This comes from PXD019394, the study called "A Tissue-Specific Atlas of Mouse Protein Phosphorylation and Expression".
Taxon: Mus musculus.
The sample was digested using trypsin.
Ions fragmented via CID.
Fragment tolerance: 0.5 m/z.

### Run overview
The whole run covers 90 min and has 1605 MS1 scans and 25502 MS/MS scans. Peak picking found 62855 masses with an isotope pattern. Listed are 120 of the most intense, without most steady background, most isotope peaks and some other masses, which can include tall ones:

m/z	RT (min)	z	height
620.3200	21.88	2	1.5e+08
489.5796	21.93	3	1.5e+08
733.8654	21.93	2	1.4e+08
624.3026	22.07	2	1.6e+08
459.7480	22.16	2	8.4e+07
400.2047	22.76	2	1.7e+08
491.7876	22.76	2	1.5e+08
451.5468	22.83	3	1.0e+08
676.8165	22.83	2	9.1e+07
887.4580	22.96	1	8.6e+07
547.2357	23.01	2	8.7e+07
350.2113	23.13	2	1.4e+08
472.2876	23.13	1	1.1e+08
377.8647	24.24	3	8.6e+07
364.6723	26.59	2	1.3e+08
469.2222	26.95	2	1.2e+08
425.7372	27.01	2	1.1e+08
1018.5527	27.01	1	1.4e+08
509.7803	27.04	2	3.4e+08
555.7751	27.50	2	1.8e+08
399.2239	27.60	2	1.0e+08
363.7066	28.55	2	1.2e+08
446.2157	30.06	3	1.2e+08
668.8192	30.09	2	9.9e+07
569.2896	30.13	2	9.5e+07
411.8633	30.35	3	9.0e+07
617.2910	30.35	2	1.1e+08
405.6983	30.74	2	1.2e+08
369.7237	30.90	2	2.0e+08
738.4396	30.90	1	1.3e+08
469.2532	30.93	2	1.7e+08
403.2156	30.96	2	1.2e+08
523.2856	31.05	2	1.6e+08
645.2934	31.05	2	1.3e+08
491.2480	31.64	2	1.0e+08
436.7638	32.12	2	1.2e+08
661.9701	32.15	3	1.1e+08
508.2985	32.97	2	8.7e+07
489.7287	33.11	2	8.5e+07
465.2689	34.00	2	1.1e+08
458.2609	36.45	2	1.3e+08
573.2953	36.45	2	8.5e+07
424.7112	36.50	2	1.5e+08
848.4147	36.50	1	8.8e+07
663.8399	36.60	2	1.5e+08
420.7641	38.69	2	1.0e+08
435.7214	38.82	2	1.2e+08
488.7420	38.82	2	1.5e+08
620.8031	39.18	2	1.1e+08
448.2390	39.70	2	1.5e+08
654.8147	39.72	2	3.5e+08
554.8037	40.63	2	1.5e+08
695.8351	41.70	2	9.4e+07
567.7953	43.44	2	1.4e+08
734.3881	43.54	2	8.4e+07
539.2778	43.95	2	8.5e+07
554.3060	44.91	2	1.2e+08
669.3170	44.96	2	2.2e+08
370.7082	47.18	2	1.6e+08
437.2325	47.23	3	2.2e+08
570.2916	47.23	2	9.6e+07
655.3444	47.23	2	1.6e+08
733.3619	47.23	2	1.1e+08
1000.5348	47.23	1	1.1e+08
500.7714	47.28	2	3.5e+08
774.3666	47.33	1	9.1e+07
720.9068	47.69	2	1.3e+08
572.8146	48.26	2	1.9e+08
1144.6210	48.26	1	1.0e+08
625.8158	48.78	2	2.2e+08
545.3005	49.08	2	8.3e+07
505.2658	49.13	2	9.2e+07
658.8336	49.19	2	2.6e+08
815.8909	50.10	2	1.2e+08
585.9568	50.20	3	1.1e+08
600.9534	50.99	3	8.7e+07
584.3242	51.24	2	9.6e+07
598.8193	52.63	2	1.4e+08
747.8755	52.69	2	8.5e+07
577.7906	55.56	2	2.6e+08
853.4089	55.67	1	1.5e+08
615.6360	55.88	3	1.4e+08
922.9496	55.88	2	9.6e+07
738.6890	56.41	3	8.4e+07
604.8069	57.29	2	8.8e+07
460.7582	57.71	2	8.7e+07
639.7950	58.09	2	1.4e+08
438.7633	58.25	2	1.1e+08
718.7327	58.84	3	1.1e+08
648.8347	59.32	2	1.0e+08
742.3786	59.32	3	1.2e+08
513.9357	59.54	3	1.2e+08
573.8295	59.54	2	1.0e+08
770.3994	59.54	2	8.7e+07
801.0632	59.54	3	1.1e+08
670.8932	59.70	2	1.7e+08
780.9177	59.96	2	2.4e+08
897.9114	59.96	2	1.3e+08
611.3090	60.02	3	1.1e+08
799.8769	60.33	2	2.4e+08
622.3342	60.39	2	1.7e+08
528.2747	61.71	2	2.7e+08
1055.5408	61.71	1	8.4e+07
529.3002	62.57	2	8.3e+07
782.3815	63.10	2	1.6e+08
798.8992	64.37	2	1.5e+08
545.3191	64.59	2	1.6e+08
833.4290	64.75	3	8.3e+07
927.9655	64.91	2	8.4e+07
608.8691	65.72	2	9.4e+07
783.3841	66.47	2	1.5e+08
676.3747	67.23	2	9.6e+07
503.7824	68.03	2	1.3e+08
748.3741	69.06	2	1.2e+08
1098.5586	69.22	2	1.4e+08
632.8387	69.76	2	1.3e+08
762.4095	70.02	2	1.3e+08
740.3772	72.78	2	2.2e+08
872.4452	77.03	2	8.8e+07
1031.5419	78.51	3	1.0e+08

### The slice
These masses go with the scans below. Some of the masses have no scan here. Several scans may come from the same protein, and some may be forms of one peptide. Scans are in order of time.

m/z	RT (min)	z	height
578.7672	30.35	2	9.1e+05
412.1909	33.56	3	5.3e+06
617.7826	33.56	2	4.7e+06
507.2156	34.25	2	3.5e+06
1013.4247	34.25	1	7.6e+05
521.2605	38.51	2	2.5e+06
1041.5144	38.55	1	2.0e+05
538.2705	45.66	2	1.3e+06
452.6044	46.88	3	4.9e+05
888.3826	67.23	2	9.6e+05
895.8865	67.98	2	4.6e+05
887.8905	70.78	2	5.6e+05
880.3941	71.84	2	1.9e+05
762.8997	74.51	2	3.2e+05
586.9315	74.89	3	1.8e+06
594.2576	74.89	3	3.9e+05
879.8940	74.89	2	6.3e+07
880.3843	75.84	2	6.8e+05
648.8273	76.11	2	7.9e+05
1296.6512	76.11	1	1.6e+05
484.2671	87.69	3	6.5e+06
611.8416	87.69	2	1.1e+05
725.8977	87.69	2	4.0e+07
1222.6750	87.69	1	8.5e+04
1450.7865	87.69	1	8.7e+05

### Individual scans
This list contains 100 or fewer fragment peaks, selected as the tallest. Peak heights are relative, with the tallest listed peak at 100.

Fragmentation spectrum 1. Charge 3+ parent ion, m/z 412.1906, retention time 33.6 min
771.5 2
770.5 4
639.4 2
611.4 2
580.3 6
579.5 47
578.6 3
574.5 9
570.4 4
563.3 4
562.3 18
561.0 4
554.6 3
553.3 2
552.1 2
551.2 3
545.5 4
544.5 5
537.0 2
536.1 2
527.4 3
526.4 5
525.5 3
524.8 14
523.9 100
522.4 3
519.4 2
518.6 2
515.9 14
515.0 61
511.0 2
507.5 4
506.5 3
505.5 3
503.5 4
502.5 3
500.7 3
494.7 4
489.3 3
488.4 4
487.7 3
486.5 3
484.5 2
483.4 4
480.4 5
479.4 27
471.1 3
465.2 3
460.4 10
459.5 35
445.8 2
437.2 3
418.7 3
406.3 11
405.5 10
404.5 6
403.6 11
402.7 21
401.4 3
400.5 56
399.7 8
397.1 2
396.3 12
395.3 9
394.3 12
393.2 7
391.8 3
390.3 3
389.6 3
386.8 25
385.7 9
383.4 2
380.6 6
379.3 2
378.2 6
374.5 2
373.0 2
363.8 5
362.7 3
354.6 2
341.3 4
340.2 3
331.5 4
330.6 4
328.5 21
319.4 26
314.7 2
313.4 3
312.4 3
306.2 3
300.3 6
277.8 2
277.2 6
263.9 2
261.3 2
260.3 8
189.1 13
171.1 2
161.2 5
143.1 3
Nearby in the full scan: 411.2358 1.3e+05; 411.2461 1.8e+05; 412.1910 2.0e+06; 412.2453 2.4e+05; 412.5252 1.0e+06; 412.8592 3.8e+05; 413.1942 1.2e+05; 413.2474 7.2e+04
Peak annotations: 260.3 y2 +LK; 328.5 y5^2+ +EHE; 385.7 y6^2+ +N[Deamidated]; 459.5 y7^2+ +F; 523.9 y8^2+ +E; 574.5 y9^2+ +T; 189.1 b2 +ST; 465.2 b4 +EF; 319.4 y5-18^2+; 515.0 y8-18^2+; 562.3 b5-18; 479.4 b8-18^2+; 406.3 precursor-18^3+; 563.3 b5-18 M+1
Top hit: STEFN[Deamidated]EHELK, probability 90%
From: Visinin-like protein 1 (Vsnl1, P62761)

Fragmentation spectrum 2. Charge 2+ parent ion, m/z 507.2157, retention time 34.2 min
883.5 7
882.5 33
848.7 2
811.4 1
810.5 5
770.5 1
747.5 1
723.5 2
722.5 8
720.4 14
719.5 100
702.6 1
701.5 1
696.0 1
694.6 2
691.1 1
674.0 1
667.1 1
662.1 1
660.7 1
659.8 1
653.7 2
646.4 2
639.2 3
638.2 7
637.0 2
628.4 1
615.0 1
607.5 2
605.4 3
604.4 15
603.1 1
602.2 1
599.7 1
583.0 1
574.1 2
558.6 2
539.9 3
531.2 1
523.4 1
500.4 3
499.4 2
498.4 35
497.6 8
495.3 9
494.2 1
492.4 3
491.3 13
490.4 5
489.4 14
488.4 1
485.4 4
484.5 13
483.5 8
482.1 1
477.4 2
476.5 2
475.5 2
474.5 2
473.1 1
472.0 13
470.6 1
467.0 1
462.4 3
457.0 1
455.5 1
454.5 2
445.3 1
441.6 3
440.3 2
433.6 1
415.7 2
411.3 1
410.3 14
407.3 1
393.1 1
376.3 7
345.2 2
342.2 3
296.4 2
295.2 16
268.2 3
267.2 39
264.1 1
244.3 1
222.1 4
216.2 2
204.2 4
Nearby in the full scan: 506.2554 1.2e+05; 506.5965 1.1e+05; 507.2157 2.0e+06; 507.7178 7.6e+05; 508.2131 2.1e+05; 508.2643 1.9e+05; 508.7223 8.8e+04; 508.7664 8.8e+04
Peak annotations: 204.2 y2 +GK; 376.3 y4 +GD; 491.3 y5 +D; 604.4 y6 +L; 719.5 y7 +D; 882.5 y8 +Y; 295.2 b2 +MY; 410.3 b3 +D; 810.5 b7; 267.2 a2; 495.3 a4; 498.4 precursor-18^2+; 411.3 b3 M+1; 492.4 y5 M+1; 605.4 y6 M+1; 720.4 y7 M+1; 811.4 b7 M+1; 883.5 y8 M+1
Top hit: MYDLDGDGK, probability 99%
From: Visinin-like protein 1 (Vsnl1, P62761)

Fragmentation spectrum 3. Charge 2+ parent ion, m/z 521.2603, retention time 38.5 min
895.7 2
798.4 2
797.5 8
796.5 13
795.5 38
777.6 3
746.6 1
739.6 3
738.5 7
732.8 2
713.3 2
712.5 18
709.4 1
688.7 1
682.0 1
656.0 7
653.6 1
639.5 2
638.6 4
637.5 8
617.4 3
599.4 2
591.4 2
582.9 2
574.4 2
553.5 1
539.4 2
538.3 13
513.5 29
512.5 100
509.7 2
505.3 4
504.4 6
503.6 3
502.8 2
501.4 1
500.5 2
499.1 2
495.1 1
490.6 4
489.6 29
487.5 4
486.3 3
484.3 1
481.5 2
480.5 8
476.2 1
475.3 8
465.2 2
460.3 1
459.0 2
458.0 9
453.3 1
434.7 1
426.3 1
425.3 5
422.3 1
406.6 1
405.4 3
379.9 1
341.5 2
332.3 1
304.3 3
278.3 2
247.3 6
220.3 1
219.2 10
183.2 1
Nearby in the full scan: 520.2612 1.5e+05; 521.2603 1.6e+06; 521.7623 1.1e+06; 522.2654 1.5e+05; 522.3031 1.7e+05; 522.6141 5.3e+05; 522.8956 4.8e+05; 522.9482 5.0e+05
Peak annotations: 425.3 y3 +M[Oxidation]MK; 538.3 y4 +I; 637.5 y5 +V; 738.5 y6 +T; 795.5 y7 +G; 247.3 b2 +M[Oxidation]V; 304.3 b3 +G; 405.4 b4 +T; 504.4 b5 +V; 617.4 b6 +I; 895.7 b8 +M[Oxidation]M; 777.6 y7-18; 486.3 b5-18; 599.4 b6-18; 219.2 a2; 512.5 precursor-18^2+; 426.3 y3 M+1; 539.4 y4 M+1; 638.6 y5 M+1; 739.6 y6 M+1; 796.5 y7 M+1
Top hit: M[Oxidation]VGTVIM[Oxidation]MK, probability 85%; M[Oxidation]VGTVIMM[Oxidation]K, probability 15%
The site of the modification is ambiguous.
From: Visinin-like protein 1 (Vsnl1, P62761)

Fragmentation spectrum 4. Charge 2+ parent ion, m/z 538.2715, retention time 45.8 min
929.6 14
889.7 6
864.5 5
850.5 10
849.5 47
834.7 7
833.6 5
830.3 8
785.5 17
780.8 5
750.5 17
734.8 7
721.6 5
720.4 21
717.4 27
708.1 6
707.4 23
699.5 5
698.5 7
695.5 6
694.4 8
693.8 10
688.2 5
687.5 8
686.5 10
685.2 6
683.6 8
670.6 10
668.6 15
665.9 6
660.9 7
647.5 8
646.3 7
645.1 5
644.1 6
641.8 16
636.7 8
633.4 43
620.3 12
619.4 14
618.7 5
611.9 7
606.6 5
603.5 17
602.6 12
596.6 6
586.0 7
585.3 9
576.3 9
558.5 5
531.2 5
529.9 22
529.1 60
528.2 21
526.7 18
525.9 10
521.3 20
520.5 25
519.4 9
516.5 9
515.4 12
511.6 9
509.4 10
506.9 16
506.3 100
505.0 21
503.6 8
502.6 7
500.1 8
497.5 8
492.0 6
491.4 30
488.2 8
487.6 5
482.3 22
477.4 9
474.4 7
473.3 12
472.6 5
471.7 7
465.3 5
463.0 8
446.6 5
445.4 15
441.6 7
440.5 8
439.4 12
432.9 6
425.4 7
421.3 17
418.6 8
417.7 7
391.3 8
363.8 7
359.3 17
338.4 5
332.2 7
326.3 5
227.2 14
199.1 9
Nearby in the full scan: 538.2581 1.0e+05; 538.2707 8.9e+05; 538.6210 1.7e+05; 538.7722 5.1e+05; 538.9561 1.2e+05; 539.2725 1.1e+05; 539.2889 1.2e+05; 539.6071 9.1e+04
Peak annotations: 359.3 y3 +LVK; 603.5 y5 +ED; 750.5 y6 +M[Oxidation]; 849.5 y7 +V; 227.2 b2 +PE; 326.3 b3 +V; 473.3 b4 +M[Oxidation]; 717.4 b6 +ED; 929.6 b8 +LV; 199.1 a2; 529.1 precursor-18^2+; 850.5 y7 M+1
Top hit: PEVM[Oxidation]EDLVK, probability 99%
From: Visinin-like protein 1 (Vsnl1, P62761)

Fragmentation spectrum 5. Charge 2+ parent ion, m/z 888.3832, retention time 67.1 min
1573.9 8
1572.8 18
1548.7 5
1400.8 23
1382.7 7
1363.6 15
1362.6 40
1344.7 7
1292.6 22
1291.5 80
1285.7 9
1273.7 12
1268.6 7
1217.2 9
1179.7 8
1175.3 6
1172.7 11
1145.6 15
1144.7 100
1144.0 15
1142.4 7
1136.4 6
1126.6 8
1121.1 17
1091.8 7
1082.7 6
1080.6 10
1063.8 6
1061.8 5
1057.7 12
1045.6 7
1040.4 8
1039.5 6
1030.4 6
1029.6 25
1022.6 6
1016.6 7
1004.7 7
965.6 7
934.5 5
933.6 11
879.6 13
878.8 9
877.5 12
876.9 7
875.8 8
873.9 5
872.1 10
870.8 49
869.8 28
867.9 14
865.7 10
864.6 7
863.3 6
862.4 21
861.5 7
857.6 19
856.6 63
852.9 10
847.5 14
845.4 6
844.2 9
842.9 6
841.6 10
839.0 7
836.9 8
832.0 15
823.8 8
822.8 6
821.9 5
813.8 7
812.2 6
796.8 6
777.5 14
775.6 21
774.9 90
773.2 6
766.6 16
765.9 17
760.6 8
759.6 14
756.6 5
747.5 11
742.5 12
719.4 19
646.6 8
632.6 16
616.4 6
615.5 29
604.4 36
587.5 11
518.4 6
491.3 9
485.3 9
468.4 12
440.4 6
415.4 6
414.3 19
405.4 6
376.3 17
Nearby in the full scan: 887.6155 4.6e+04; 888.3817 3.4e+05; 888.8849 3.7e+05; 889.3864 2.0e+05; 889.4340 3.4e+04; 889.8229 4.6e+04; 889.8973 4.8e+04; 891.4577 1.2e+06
Against scan 2, the neutral mass is about 762.33 Da heavier. The peaks in common include scan 2's y4, y5, y6 and y7. Shifted by that mass: scan 2's b2 to 1057.7 (b8 here), b3 to 1172.7 (b9 here), b7 to 1572.8 (b13 here).
Peak annotations: 376.3 y4; 491.3 y5 +D; 604.4 y6 +L; 719.4 y7 +D; 1029.6 y9 +M[Oxidation]Y; 1144.7 y10 +N[Deamidated]; 1291.5 y11 +F; 646.6 y11^2+; 1362.6 y12 +A; 1548.7 y13 +W; 774.9 y13^2+; 832.0 y14^2+ +N; 414.3 b3 +LNW; 485.3 b4 +A; 632.6 b5 +F; 747.5 b6 +N[Deamidated]; 1057.7 b8 +M[Oxidation]Y; 1172.7 b9 +D; 1285.7 b10 +L; 1400.8 b11 +D; 1572.8 b13 +GD; 587.5 y6-17; 864.6 y8-18; 1126.6 y10-18; 1273.7 y11-18; 1344.7 y12-18; 468.4 b4-17; 615.5 b5-17; 877.5 b7-17; 1039.5 b8-18; 1040.4 b8-17; 1268.6 b10-17; 1382.7 b11-18; 879.6 precursor-18^2+; 415.4 b3 M+1; 616.4 b5-17 M+1; 1030.4 y9 M+1; 1145.6 y10 M+1; 1292.6 y11 M+1; 1363.6 y12 M+1; 1573.9 b13 M+1
Top hit: LNWAFN[Deamidated]M[Oxidation]YDLDGDGK, probability 99%
From: Visinin-like protein 1 (Vsnl1, P62761)

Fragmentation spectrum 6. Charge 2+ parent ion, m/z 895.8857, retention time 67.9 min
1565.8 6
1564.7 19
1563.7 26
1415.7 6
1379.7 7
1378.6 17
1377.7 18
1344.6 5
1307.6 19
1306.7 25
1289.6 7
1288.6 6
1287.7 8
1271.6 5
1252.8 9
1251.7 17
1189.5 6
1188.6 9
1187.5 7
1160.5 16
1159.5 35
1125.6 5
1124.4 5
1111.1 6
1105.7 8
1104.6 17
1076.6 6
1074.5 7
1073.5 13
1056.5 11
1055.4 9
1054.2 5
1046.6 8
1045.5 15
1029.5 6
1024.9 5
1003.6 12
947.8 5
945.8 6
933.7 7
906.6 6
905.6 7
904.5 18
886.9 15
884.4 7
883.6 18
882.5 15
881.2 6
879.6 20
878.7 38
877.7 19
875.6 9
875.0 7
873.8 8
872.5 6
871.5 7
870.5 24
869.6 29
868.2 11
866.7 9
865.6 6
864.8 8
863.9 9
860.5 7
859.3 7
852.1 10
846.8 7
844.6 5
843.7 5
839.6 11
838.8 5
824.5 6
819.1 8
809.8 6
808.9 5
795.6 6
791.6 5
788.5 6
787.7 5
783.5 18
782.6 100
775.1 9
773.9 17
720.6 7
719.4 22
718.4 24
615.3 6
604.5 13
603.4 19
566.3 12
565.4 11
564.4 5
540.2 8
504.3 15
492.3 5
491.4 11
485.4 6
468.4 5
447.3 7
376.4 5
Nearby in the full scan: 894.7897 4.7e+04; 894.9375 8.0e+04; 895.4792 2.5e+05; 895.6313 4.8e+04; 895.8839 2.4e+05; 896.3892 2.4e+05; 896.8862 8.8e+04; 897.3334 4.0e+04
Relative to scan 2, this peptide measures about 777.34 Da heavier. The peaks in common include scan 2's y4, y5 and y8. Shifted by that mass: scan 2's b3 to 1187.5 (b9 here).
Peak annotations: 376.4 y4; 491.4 y5 +D; 882.5 y8 +YDL; 1029.5 y9 +M[Oxidation]; 1306.7 y11 +YN; 1377.7 y12 +A; 1563.7 y13 +W; 782.6 y13^2+; 839.6 y14^2+ +N; 485.4 b4; 1187.5 b9; 1415.7 b11 +LD; 1125.6 y10-18; 1289.6 y11-17; 468.4 b4-17; 1055.4 b8-17; 1159.5 a9; 886.9 precursor-18^2+; 492.3 y5 M+1; 1307.6 y11 M+1; 1378.6 y12 M+1; 1564.7 y13 M+1
Top hit: LNWAYNM[Oxidation]YDLDGDGK, probability 99%
From: a variant or close relative of Visinin-like protein 1 (Vsnl1, P62761)

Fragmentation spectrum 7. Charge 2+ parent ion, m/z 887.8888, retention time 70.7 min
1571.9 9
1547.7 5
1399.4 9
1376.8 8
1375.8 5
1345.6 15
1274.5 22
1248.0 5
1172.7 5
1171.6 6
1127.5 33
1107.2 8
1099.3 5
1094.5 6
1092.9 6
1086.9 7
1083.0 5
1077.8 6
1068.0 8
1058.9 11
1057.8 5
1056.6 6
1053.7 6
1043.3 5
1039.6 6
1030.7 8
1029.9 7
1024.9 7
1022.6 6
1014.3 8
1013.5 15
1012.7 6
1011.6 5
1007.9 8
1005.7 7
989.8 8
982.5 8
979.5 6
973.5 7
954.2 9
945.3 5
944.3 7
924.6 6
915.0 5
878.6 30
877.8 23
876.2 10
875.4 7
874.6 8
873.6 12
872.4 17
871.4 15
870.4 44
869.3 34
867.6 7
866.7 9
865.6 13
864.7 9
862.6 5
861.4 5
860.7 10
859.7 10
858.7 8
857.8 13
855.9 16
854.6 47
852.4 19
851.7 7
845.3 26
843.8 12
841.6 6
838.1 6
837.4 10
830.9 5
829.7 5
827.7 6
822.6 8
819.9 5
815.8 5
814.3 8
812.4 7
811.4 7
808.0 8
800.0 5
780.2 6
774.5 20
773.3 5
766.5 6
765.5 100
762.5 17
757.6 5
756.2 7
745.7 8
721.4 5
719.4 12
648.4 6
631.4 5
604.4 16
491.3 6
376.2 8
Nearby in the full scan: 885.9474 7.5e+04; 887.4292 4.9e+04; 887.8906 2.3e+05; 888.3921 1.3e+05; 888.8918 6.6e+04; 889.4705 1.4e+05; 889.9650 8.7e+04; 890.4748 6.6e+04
Relative to scan 6, this peptide measures about 15.99 Da lighter. Shared peaks include that scan's y4 and y5. Moved by the same mass, divided by the ion's charge: scan 6's b9 to 1171.6, y9 to 1013.5, y13 to 1547.7, y13^2+ to 774.5.
Peak annotations: 376.2 y4; 491.3 y5 +D; 604.4 y6 +L; 719.4 y7 +D; 1013.5 y9 +MY; 1127.5 y10 +N; 1547.7 y13 +WAY; 774.5 y13^2+; 648.4 b5; 762.5 b6 +N; 1056.6 b8 +MY; 1171.6 b9 +D; 765.5 y13-18^2+; 631.4 b5-17; 878.6 precursor-18^2+; 1014.3 y9 M+1; 1172.7 b9 M+1
Top hit: LNWAYNMYDLDGDGK, probability 99%
From: a variant or close relative of Visinin-like protein 1 (Vsnl1, P62761)

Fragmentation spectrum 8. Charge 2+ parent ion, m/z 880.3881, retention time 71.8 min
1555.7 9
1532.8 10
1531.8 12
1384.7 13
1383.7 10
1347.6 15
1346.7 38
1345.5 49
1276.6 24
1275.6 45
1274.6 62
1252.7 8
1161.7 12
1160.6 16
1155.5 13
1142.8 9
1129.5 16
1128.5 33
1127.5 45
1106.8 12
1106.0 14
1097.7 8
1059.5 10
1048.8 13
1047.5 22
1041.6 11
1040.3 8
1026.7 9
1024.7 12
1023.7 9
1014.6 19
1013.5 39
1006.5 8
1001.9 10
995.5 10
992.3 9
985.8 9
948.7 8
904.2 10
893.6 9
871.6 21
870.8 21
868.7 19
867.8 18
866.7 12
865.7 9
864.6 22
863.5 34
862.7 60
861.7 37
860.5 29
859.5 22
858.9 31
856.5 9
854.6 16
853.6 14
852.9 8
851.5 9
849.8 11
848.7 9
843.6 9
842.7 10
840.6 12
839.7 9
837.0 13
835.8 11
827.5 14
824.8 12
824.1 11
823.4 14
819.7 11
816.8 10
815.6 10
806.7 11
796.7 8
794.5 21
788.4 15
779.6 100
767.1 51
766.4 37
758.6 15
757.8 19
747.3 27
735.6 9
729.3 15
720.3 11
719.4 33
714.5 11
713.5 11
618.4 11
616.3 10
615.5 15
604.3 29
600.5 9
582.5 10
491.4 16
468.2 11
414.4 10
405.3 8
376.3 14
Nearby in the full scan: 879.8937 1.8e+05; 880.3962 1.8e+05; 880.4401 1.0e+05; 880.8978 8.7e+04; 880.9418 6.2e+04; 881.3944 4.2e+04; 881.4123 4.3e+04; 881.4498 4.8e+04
Peak annotations: 376.3 y4; 491.4 y5 +D; 604.3 y6 +L; 719.4 y7 +D; 1013.5 y9 +MY; 1127.5 y10 +N; 1274.6 y11 +F; 1345.5 y12 +A; 1531.8 y13 +W; 766.4 y13^2+; 823.4 y14^2+ +N; 414.4 b3 +LNW; 1155.5 b9; 1383.7 b11 +LD; 1555.7 b13 +GD; 468.2 b4-17; 615.5 b5-17; 729.3 b6-17; 859.5 b7-18; 860.5 b7-17; 720.3 y7 M+1; 1014.6 y9 M+1; 1128.5 y10 M+1; 1275.6 y11 M+1; 1346.7 y12 M+1; 1532.8 y13 M+1
Top hit: LNWAFNMYDLDGDGK picked at isotope +1, probability 85%
From: Visinin-like protein 1 (Vsnl1, P62761)

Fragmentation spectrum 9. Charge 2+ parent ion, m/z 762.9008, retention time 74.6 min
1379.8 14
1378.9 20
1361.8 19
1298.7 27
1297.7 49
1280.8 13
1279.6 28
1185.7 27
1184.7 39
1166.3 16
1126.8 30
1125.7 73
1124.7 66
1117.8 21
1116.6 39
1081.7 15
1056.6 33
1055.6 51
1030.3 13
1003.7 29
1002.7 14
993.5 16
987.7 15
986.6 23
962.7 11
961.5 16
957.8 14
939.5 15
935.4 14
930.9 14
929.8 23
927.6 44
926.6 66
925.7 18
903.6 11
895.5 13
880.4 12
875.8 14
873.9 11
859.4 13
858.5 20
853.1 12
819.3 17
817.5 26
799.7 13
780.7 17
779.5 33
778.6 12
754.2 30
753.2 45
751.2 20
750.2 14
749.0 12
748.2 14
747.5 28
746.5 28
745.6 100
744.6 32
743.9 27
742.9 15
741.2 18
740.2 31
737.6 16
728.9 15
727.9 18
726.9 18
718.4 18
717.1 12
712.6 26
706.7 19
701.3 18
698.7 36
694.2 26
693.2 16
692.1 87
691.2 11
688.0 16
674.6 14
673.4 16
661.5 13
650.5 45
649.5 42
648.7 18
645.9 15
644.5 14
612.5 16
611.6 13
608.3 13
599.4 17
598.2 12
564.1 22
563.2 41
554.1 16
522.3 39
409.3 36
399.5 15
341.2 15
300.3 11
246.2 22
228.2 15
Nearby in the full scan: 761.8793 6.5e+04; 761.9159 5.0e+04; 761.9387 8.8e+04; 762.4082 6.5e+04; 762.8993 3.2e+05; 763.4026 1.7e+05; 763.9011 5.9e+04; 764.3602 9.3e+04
Peak annotations: 246.2 y2 +VK; 409.3 y3 +Y; 522.3 y4 +L; 650.5 y5 +Q; 779.5 y6 +Q[Deamidated]; 926.6 y7 +F; 1055.6 y8 +E; 1184.7 y9 +E; 1297.7 y10 +L; 649.5 y10^2+; 228.2 b2 +LN; 341.2 b3 +L; 599.4 b5 +EE; 1003.7 b8 +FQ[Deamidated]Q; 1116.6 b9 +L; 1378.9 b11 +YV; 780.7 y6 M+1; 927.6 y7 M+1; 1056.6 y8 M+1; 1185.7 y9 M+1; 1298.7 y10 M+1; 1379.8 b11 M+1
Top hit: LNLEEFQ[Deamidated]QLYVK, probability 95%
From: Visinin-like protein 1 (Vsnl1, P62761)

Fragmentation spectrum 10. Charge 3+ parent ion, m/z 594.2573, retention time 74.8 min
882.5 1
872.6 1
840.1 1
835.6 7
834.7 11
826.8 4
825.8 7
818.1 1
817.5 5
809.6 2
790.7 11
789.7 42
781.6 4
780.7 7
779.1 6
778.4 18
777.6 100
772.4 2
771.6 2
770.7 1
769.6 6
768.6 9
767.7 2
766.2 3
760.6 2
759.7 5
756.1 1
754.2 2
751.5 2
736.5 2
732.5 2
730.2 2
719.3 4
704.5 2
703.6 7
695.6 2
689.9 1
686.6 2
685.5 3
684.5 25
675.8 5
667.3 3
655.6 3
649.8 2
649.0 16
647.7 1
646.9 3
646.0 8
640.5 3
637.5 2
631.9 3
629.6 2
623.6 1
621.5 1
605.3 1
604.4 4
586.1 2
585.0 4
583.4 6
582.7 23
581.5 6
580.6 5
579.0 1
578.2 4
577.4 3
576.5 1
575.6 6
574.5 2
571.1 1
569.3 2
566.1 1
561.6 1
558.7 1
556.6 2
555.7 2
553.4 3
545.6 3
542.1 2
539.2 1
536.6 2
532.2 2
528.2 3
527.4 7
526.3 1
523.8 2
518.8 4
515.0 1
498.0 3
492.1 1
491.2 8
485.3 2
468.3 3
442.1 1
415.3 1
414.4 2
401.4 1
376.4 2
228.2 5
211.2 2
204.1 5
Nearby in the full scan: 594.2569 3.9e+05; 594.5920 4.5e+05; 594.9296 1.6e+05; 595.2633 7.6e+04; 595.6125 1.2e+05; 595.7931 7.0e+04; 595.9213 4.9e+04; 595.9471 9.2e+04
Peak annotations: no ion series assigned
Top hit: not identified

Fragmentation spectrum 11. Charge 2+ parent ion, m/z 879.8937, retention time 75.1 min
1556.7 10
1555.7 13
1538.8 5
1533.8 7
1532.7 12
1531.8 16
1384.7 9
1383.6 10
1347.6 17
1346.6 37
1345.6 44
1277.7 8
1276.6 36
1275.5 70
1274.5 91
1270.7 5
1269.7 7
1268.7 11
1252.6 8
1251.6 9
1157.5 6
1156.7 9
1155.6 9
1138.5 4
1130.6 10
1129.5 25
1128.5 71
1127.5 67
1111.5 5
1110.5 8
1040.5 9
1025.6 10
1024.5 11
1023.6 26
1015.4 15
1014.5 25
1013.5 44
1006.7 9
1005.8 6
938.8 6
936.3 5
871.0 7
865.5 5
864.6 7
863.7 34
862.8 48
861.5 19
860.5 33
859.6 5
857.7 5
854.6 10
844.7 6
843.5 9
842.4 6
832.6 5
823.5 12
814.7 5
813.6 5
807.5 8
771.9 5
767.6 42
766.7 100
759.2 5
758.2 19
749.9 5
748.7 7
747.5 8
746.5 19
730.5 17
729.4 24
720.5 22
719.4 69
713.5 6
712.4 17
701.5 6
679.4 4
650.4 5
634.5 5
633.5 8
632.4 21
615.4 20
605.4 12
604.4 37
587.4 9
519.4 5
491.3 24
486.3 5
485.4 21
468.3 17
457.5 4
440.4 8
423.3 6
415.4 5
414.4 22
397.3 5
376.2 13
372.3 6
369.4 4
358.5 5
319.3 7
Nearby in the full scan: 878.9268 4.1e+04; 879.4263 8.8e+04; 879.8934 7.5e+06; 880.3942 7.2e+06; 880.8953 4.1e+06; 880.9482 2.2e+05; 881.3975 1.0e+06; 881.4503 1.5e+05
Relative to scan 2, this peptide measures about 745.36 Da heavier. The peaks in common include that scan's y4, y5, y6 and y7. Moved by the same mass: scan 2's b2 to 1040.5 (b8 here), b3 to 1155.6 (b9 here), b7 to 1555.7 (b13 here).
Peak annotations: 319.3 y3 +DGK; 376.2 y4 +G; 491.3 y5 +D; 604.4 y6 +L; 719.4 y7 +D; 1013.5 y9 +MY; 1127.5 y10 +N; 1274.5 y11 +F; 1345.6 y12 +A; 1531.8 y13 +W; 766.7 y13^2+; 823.5 y14^2+ +N; 414.4 b3 +LNW; 485.4 b4 +A; 632.4 b5 +F; 746.5 b6 +N; 1040.5 b8 +MY; 1155.6 b9 +D; 1268.7 b10 +L; 1383.6 b11 +D; 1555.7 b13 +GD; 1110.5 y10-17; 397.3 b3-17; 468.3 b4-17; 615.4 b5-17; 729.4 b6-17; 1023.6 b8-17; 1138.5 b9-17; 1251.6 b10-17; 1538.8 b13-17; 457.5 a4; 871.0 precursor-18^2+; 415.4 b3 M+1; 486.3 b4 M+1; 605.4 y6 M+1; 633.5 b5 M+1; 720.5 y7 M+1; 747.5 b6 M+1; 1014.5 y9 M+1; 1024.5 b8-17 M+1; 1111.5 y10-17 M+1; 1252.6 b10-17 M+1; 1269.7 b10 M+1; 1275.5 y11 M+1; 1346.6 y12 M+1; 1384.7 b11 M+1; 1532.7 y13 M+1; 1556.7 b13 M+1
Top hit: LNWAFNMYDLDGDGK, probability 99%
From: Visinin-like protein 1 (Vsnl1, P62761)

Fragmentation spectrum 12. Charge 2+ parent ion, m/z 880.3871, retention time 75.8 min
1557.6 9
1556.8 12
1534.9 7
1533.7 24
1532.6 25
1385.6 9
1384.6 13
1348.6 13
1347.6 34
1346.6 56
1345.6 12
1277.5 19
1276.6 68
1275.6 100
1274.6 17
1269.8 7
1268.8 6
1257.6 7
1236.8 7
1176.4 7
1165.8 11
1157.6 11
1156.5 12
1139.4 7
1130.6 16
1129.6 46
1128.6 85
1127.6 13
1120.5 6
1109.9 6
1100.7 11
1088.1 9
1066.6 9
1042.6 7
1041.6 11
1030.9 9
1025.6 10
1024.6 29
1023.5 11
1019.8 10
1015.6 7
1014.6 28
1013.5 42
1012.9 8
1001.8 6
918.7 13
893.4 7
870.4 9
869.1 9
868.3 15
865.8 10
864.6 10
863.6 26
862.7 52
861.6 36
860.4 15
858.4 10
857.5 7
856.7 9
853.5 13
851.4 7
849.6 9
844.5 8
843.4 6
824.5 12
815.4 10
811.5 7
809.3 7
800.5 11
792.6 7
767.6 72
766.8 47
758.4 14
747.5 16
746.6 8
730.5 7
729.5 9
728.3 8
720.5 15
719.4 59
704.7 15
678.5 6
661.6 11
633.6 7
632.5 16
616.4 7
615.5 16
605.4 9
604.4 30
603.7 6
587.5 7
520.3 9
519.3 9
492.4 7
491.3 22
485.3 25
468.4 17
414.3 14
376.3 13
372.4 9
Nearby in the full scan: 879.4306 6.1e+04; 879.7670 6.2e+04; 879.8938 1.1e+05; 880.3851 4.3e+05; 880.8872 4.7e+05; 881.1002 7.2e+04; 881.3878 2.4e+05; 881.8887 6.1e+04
Relative to scan 11, the neutral mass is about 0.99 Da heavier. Shared peaks include scan 11's b4, b5, y4, y5, y6, y7, y9 and y13^2+.
Peak annotations: 376.3 y4; 491.3 y5 +D; 604.4 y6 +L; 719.4 y7 +D; 1013.5 y9 +MY; 1128.6 y10 +N[Deamidated]; 1275.6 y11 +F; 1346.6 y12 +A; 1532.6 y13 +W; 766.8 y13^2+; 414.3 b3 +LNW; 485.3 b4 +A; 632.5 b5 +F; 747.5 b6 +N[Deamidated]; 1041.6 b8 +MY; 1156.5 b9 +D; 1269.8 b10 +L; 1384.6 b11 +D; 1556.8 b13 +GD; 1257.6 y11-18; 468.4 b4-17; 615.5 b5-17; 729.5 b6-18; 860.4 b7-18; 1023.5 b8-18; 1139.4 b9-17; 492.4 y5 M+1; 605.4 y6 M+1; 616.4 b5-17 M+1; 633.6 b5 M+1; 720.5 y7 M+1; 1014.6 y9 M+1; 1042.6 b8 M+1; 1129.6 y10 M+1; 1276.6 y11 M+1; 1347.6 y12 M+1; 1385.6 b11 M+1; 1533.7 y13 M+1; 1557.6 b13 M+1
Top hit: LNWAFN[Deamidated]MYDLDGDGK, probability 98%
From: Visinin-like protein 1 (Vsnl1, P62761)

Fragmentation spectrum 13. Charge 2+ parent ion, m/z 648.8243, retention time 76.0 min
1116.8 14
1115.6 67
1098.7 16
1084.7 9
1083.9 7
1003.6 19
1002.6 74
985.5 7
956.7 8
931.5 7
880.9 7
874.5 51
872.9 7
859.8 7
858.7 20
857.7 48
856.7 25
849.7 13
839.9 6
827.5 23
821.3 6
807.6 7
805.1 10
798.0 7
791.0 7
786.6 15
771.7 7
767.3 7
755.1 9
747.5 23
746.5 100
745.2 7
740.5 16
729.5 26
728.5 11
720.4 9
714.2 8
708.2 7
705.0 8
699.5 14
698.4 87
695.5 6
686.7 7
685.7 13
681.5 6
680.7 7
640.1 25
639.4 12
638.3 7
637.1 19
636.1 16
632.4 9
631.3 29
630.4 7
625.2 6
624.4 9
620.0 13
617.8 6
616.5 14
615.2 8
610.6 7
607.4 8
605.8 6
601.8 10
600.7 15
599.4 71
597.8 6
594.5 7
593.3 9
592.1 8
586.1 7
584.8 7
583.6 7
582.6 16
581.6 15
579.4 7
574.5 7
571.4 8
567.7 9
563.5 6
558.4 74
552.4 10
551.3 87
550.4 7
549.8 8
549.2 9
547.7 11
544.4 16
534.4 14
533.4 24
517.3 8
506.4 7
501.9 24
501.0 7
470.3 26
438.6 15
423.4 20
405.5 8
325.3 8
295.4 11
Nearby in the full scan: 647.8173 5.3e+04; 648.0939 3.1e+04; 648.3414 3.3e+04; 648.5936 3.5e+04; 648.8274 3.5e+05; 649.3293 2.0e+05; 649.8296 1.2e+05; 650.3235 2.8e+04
Against scan 9, the neutral mass is about 228.15 Da lighter. Recurring here: that scan's b5. Shifted by that mass: scan 9's y6 to 551.3 (y4 here), y7 to 698.4 (y5 here), y8 to 827.5 (y6 here).
Peak annotations: 295.4 y2 +LY; 423.4 y3 +Q; 551.3 y4 +Q; 698.4 y5 +F; 827.5 y6 +E; 470.3 b4; 599.4 b5 +E; 746.5 b6 +F; 874.5 b7 +Q; 1002.6 b8 +Q; 1115.6 b9 +L; 533.4 y4-18; 728.5 b6-18; 985.5 b8-17; 571.4 a5; 640.1 precursor-18^2+; 552.4 y4 M+1; 699.5 y5 M+1; 747.5 b6 M+1; 1003.6 b8 M+1; 1116.8 b9 M+1
Top hit: LNLEEFQQLY, probability 99%
From: Visinin-like protein 1 (Vsnl1, P62761) (or a close relative)

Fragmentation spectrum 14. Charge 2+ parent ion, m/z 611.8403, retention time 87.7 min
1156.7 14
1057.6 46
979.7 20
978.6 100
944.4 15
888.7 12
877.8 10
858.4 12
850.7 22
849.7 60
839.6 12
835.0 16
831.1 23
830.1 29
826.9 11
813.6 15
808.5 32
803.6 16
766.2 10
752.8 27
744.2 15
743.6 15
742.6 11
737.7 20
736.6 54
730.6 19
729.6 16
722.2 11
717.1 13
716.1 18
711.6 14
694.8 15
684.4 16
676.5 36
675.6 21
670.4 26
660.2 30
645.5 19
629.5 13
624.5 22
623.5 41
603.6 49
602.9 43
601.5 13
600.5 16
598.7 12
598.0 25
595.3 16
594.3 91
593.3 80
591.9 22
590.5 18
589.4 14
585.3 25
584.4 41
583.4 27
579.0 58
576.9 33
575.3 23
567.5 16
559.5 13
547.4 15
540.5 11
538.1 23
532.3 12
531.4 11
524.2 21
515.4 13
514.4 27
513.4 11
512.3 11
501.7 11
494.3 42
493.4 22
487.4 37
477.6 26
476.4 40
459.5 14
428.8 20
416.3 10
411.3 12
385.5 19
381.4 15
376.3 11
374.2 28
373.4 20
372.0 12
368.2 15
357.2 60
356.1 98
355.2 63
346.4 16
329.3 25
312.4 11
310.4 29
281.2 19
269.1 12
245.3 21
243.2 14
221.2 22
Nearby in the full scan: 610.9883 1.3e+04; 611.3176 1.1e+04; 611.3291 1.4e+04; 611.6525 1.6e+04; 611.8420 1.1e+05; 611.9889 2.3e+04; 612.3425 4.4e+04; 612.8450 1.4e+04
Peak annotations: 310.4 y2 +YK; 494.3 y4 +AI; 623.5 y5 +E; 312.4 y5^2+; 736.6 y6 +I; 849.7 y7 +I; 978.6 y8 +E; 245.3 b2 +ML; 374.2 b3 +E; 487.4 b4 +I; 600.5 b5 +I; 729.6 b6 +E; 476.4 y4-18; 356.1 b3-18; 346.4 a3; 459.5 a4; 602.9 precursor-18^2+; 624.5 y5 M+1; 737.7 y6 M+1; 850.7 y7 M+1; 979.7 y8 M+1
Top hit: MLEIIEAIYK, probability 98%
From: Visinin-like protein 1 (Vsnl1, P62761) (or a close relative)

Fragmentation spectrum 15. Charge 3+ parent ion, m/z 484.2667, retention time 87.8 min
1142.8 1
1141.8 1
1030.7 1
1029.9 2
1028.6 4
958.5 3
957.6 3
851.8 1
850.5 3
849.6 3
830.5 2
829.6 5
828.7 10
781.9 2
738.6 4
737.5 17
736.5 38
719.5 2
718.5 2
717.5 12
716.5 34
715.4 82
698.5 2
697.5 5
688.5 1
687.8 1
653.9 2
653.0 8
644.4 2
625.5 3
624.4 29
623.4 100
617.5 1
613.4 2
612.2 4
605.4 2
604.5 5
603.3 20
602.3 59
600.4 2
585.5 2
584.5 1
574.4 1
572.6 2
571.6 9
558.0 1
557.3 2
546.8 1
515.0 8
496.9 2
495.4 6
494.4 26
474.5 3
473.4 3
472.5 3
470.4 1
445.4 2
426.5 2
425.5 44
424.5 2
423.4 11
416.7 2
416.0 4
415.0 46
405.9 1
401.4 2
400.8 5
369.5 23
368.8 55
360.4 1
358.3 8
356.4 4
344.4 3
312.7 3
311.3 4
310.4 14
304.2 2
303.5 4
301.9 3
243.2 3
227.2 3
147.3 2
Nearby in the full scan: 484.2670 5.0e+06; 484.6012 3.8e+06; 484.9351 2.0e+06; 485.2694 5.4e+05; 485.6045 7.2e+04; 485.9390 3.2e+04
Compared with scan 14, the neutral mass is about 228.11 Da heavier. The two peak together, so the shorter may have broken off the longer in the ion source. Recurring here: scan 14's y2, y4, y5, y6 and y7. Moved by the same mass: scan 14's b2 to 473.4 (b4 here), b3 to 602.3 (b5 here), b4 to 715.4 (b6 here), b5 to 828.7 (b7 here), b6 to 957.6 (b8 here).
Peak annotations: 310.4 y2 +YK; 423.4 y3 +I; 494.4 y4 +A; 623.4 y5 +E; 736.5 y6 +I; 368.8 y6^2+; 849.6 y7 +I; 425.5 y7^2+; 473.4 b4; 602.3 b5 +E; 715.4 b6 +I; 358.3 b6^2+; 828.7 b7 +I; 415.0 b7^2+; 957.6 b8 +E; 1028.6 b9 +A; 515.0 b9^2+; 571.6 b10^2+ +I; 653.0 b11^2+ +Y; 697.5 b6-18; 424.5 y3 M+1; 495.4 y4 M+1; 603.3 b5 M+1; 624.4 y5 M+1; 698.5 b6-18 M+1; 716.5 b6 M+1; 737.5 y6 M+1; 829.6 b7 M+1
Top hit: VEMLEIIEAIYK, probability 99%
From: Visinin-like protein 1 (Vsnl1, P62761)

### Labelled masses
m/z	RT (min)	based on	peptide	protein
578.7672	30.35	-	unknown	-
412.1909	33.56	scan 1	STEFN[Deamidated]EHELK	Vsnl1
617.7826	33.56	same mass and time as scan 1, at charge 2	STEFN[Deamidated]EHELK	Vsnl1
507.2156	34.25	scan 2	MYDLDGDGK	Vsnl1
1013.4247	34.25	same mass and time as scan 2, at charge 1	MYDLDGDGK	Vsnl1
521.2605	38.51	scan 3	M[Oxidation]VGTVIM[Oxidation]MK (site uncertain)	Vsnl1
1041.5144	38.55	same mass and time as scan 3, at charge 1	M[Oxidation]VGTVIM[Oxidation]MK (site uncertain)	Vsnl1
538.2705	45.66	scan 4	PEVM[Oxidation]EDLVK	Vsnl1
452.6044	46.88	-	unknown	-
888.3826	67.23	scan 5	LNWAFN[Deamidated]M[Oxidation]YDLDGDGK	Vsnl1
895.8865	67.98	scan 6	LNWAYNM[Oxidation]YDLDGDGK	a variant or close relative of Vsnl1
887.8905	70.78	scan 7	LNWAYNMYDLDGDGK	a variant or close relative of Vsnl1
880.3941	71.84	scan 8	LNWAFNMYDLDGDGK picked at isotope +1	Vsnl1
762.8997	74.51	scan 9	LNLEEFQ[Deamidated]QLYVK	Vsnl1
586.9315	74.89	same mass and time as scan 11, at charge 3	LNWAFNMYDLDGDGK	Vsnl1
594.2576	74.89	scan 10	unknown	-
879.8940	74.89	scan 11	LNWAFNMYDLDGDGK	Vsnl1
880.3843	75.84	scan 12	LNWAFN[Deamidated]MYDLDGDGK	Vsnl1
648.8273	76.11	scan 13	LNLEEFQQLY	Vsnl1 (or a close relative)
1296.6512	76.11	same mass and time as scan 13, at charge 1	LNLEEFQQLY	Vsnl1 (or a close relative)
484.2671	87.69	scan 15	VEMLEIIEAIYK	Vsnl1
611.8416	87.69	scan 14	MLEIIEAIYK	Vsnl1 (or a close relative)
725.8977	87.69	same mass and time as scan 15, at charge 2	VEMLEIIEAIYK	Vsnl1
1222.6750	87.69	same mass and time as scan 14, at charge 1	MLEIIEAIYK	Vsnl1 (or a close relative)
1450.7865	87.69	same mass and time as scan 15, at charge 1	VEMLEIIEAIYK	Vsnl1

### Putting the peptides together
- Scans 1, 2, 3, 4, 5, 6, 7, 8, 9, 11, 12, 13, 14 and 15: 10 peptides of Visinin-like protein 1 (Vsnl1, P62761) or of its close relatives.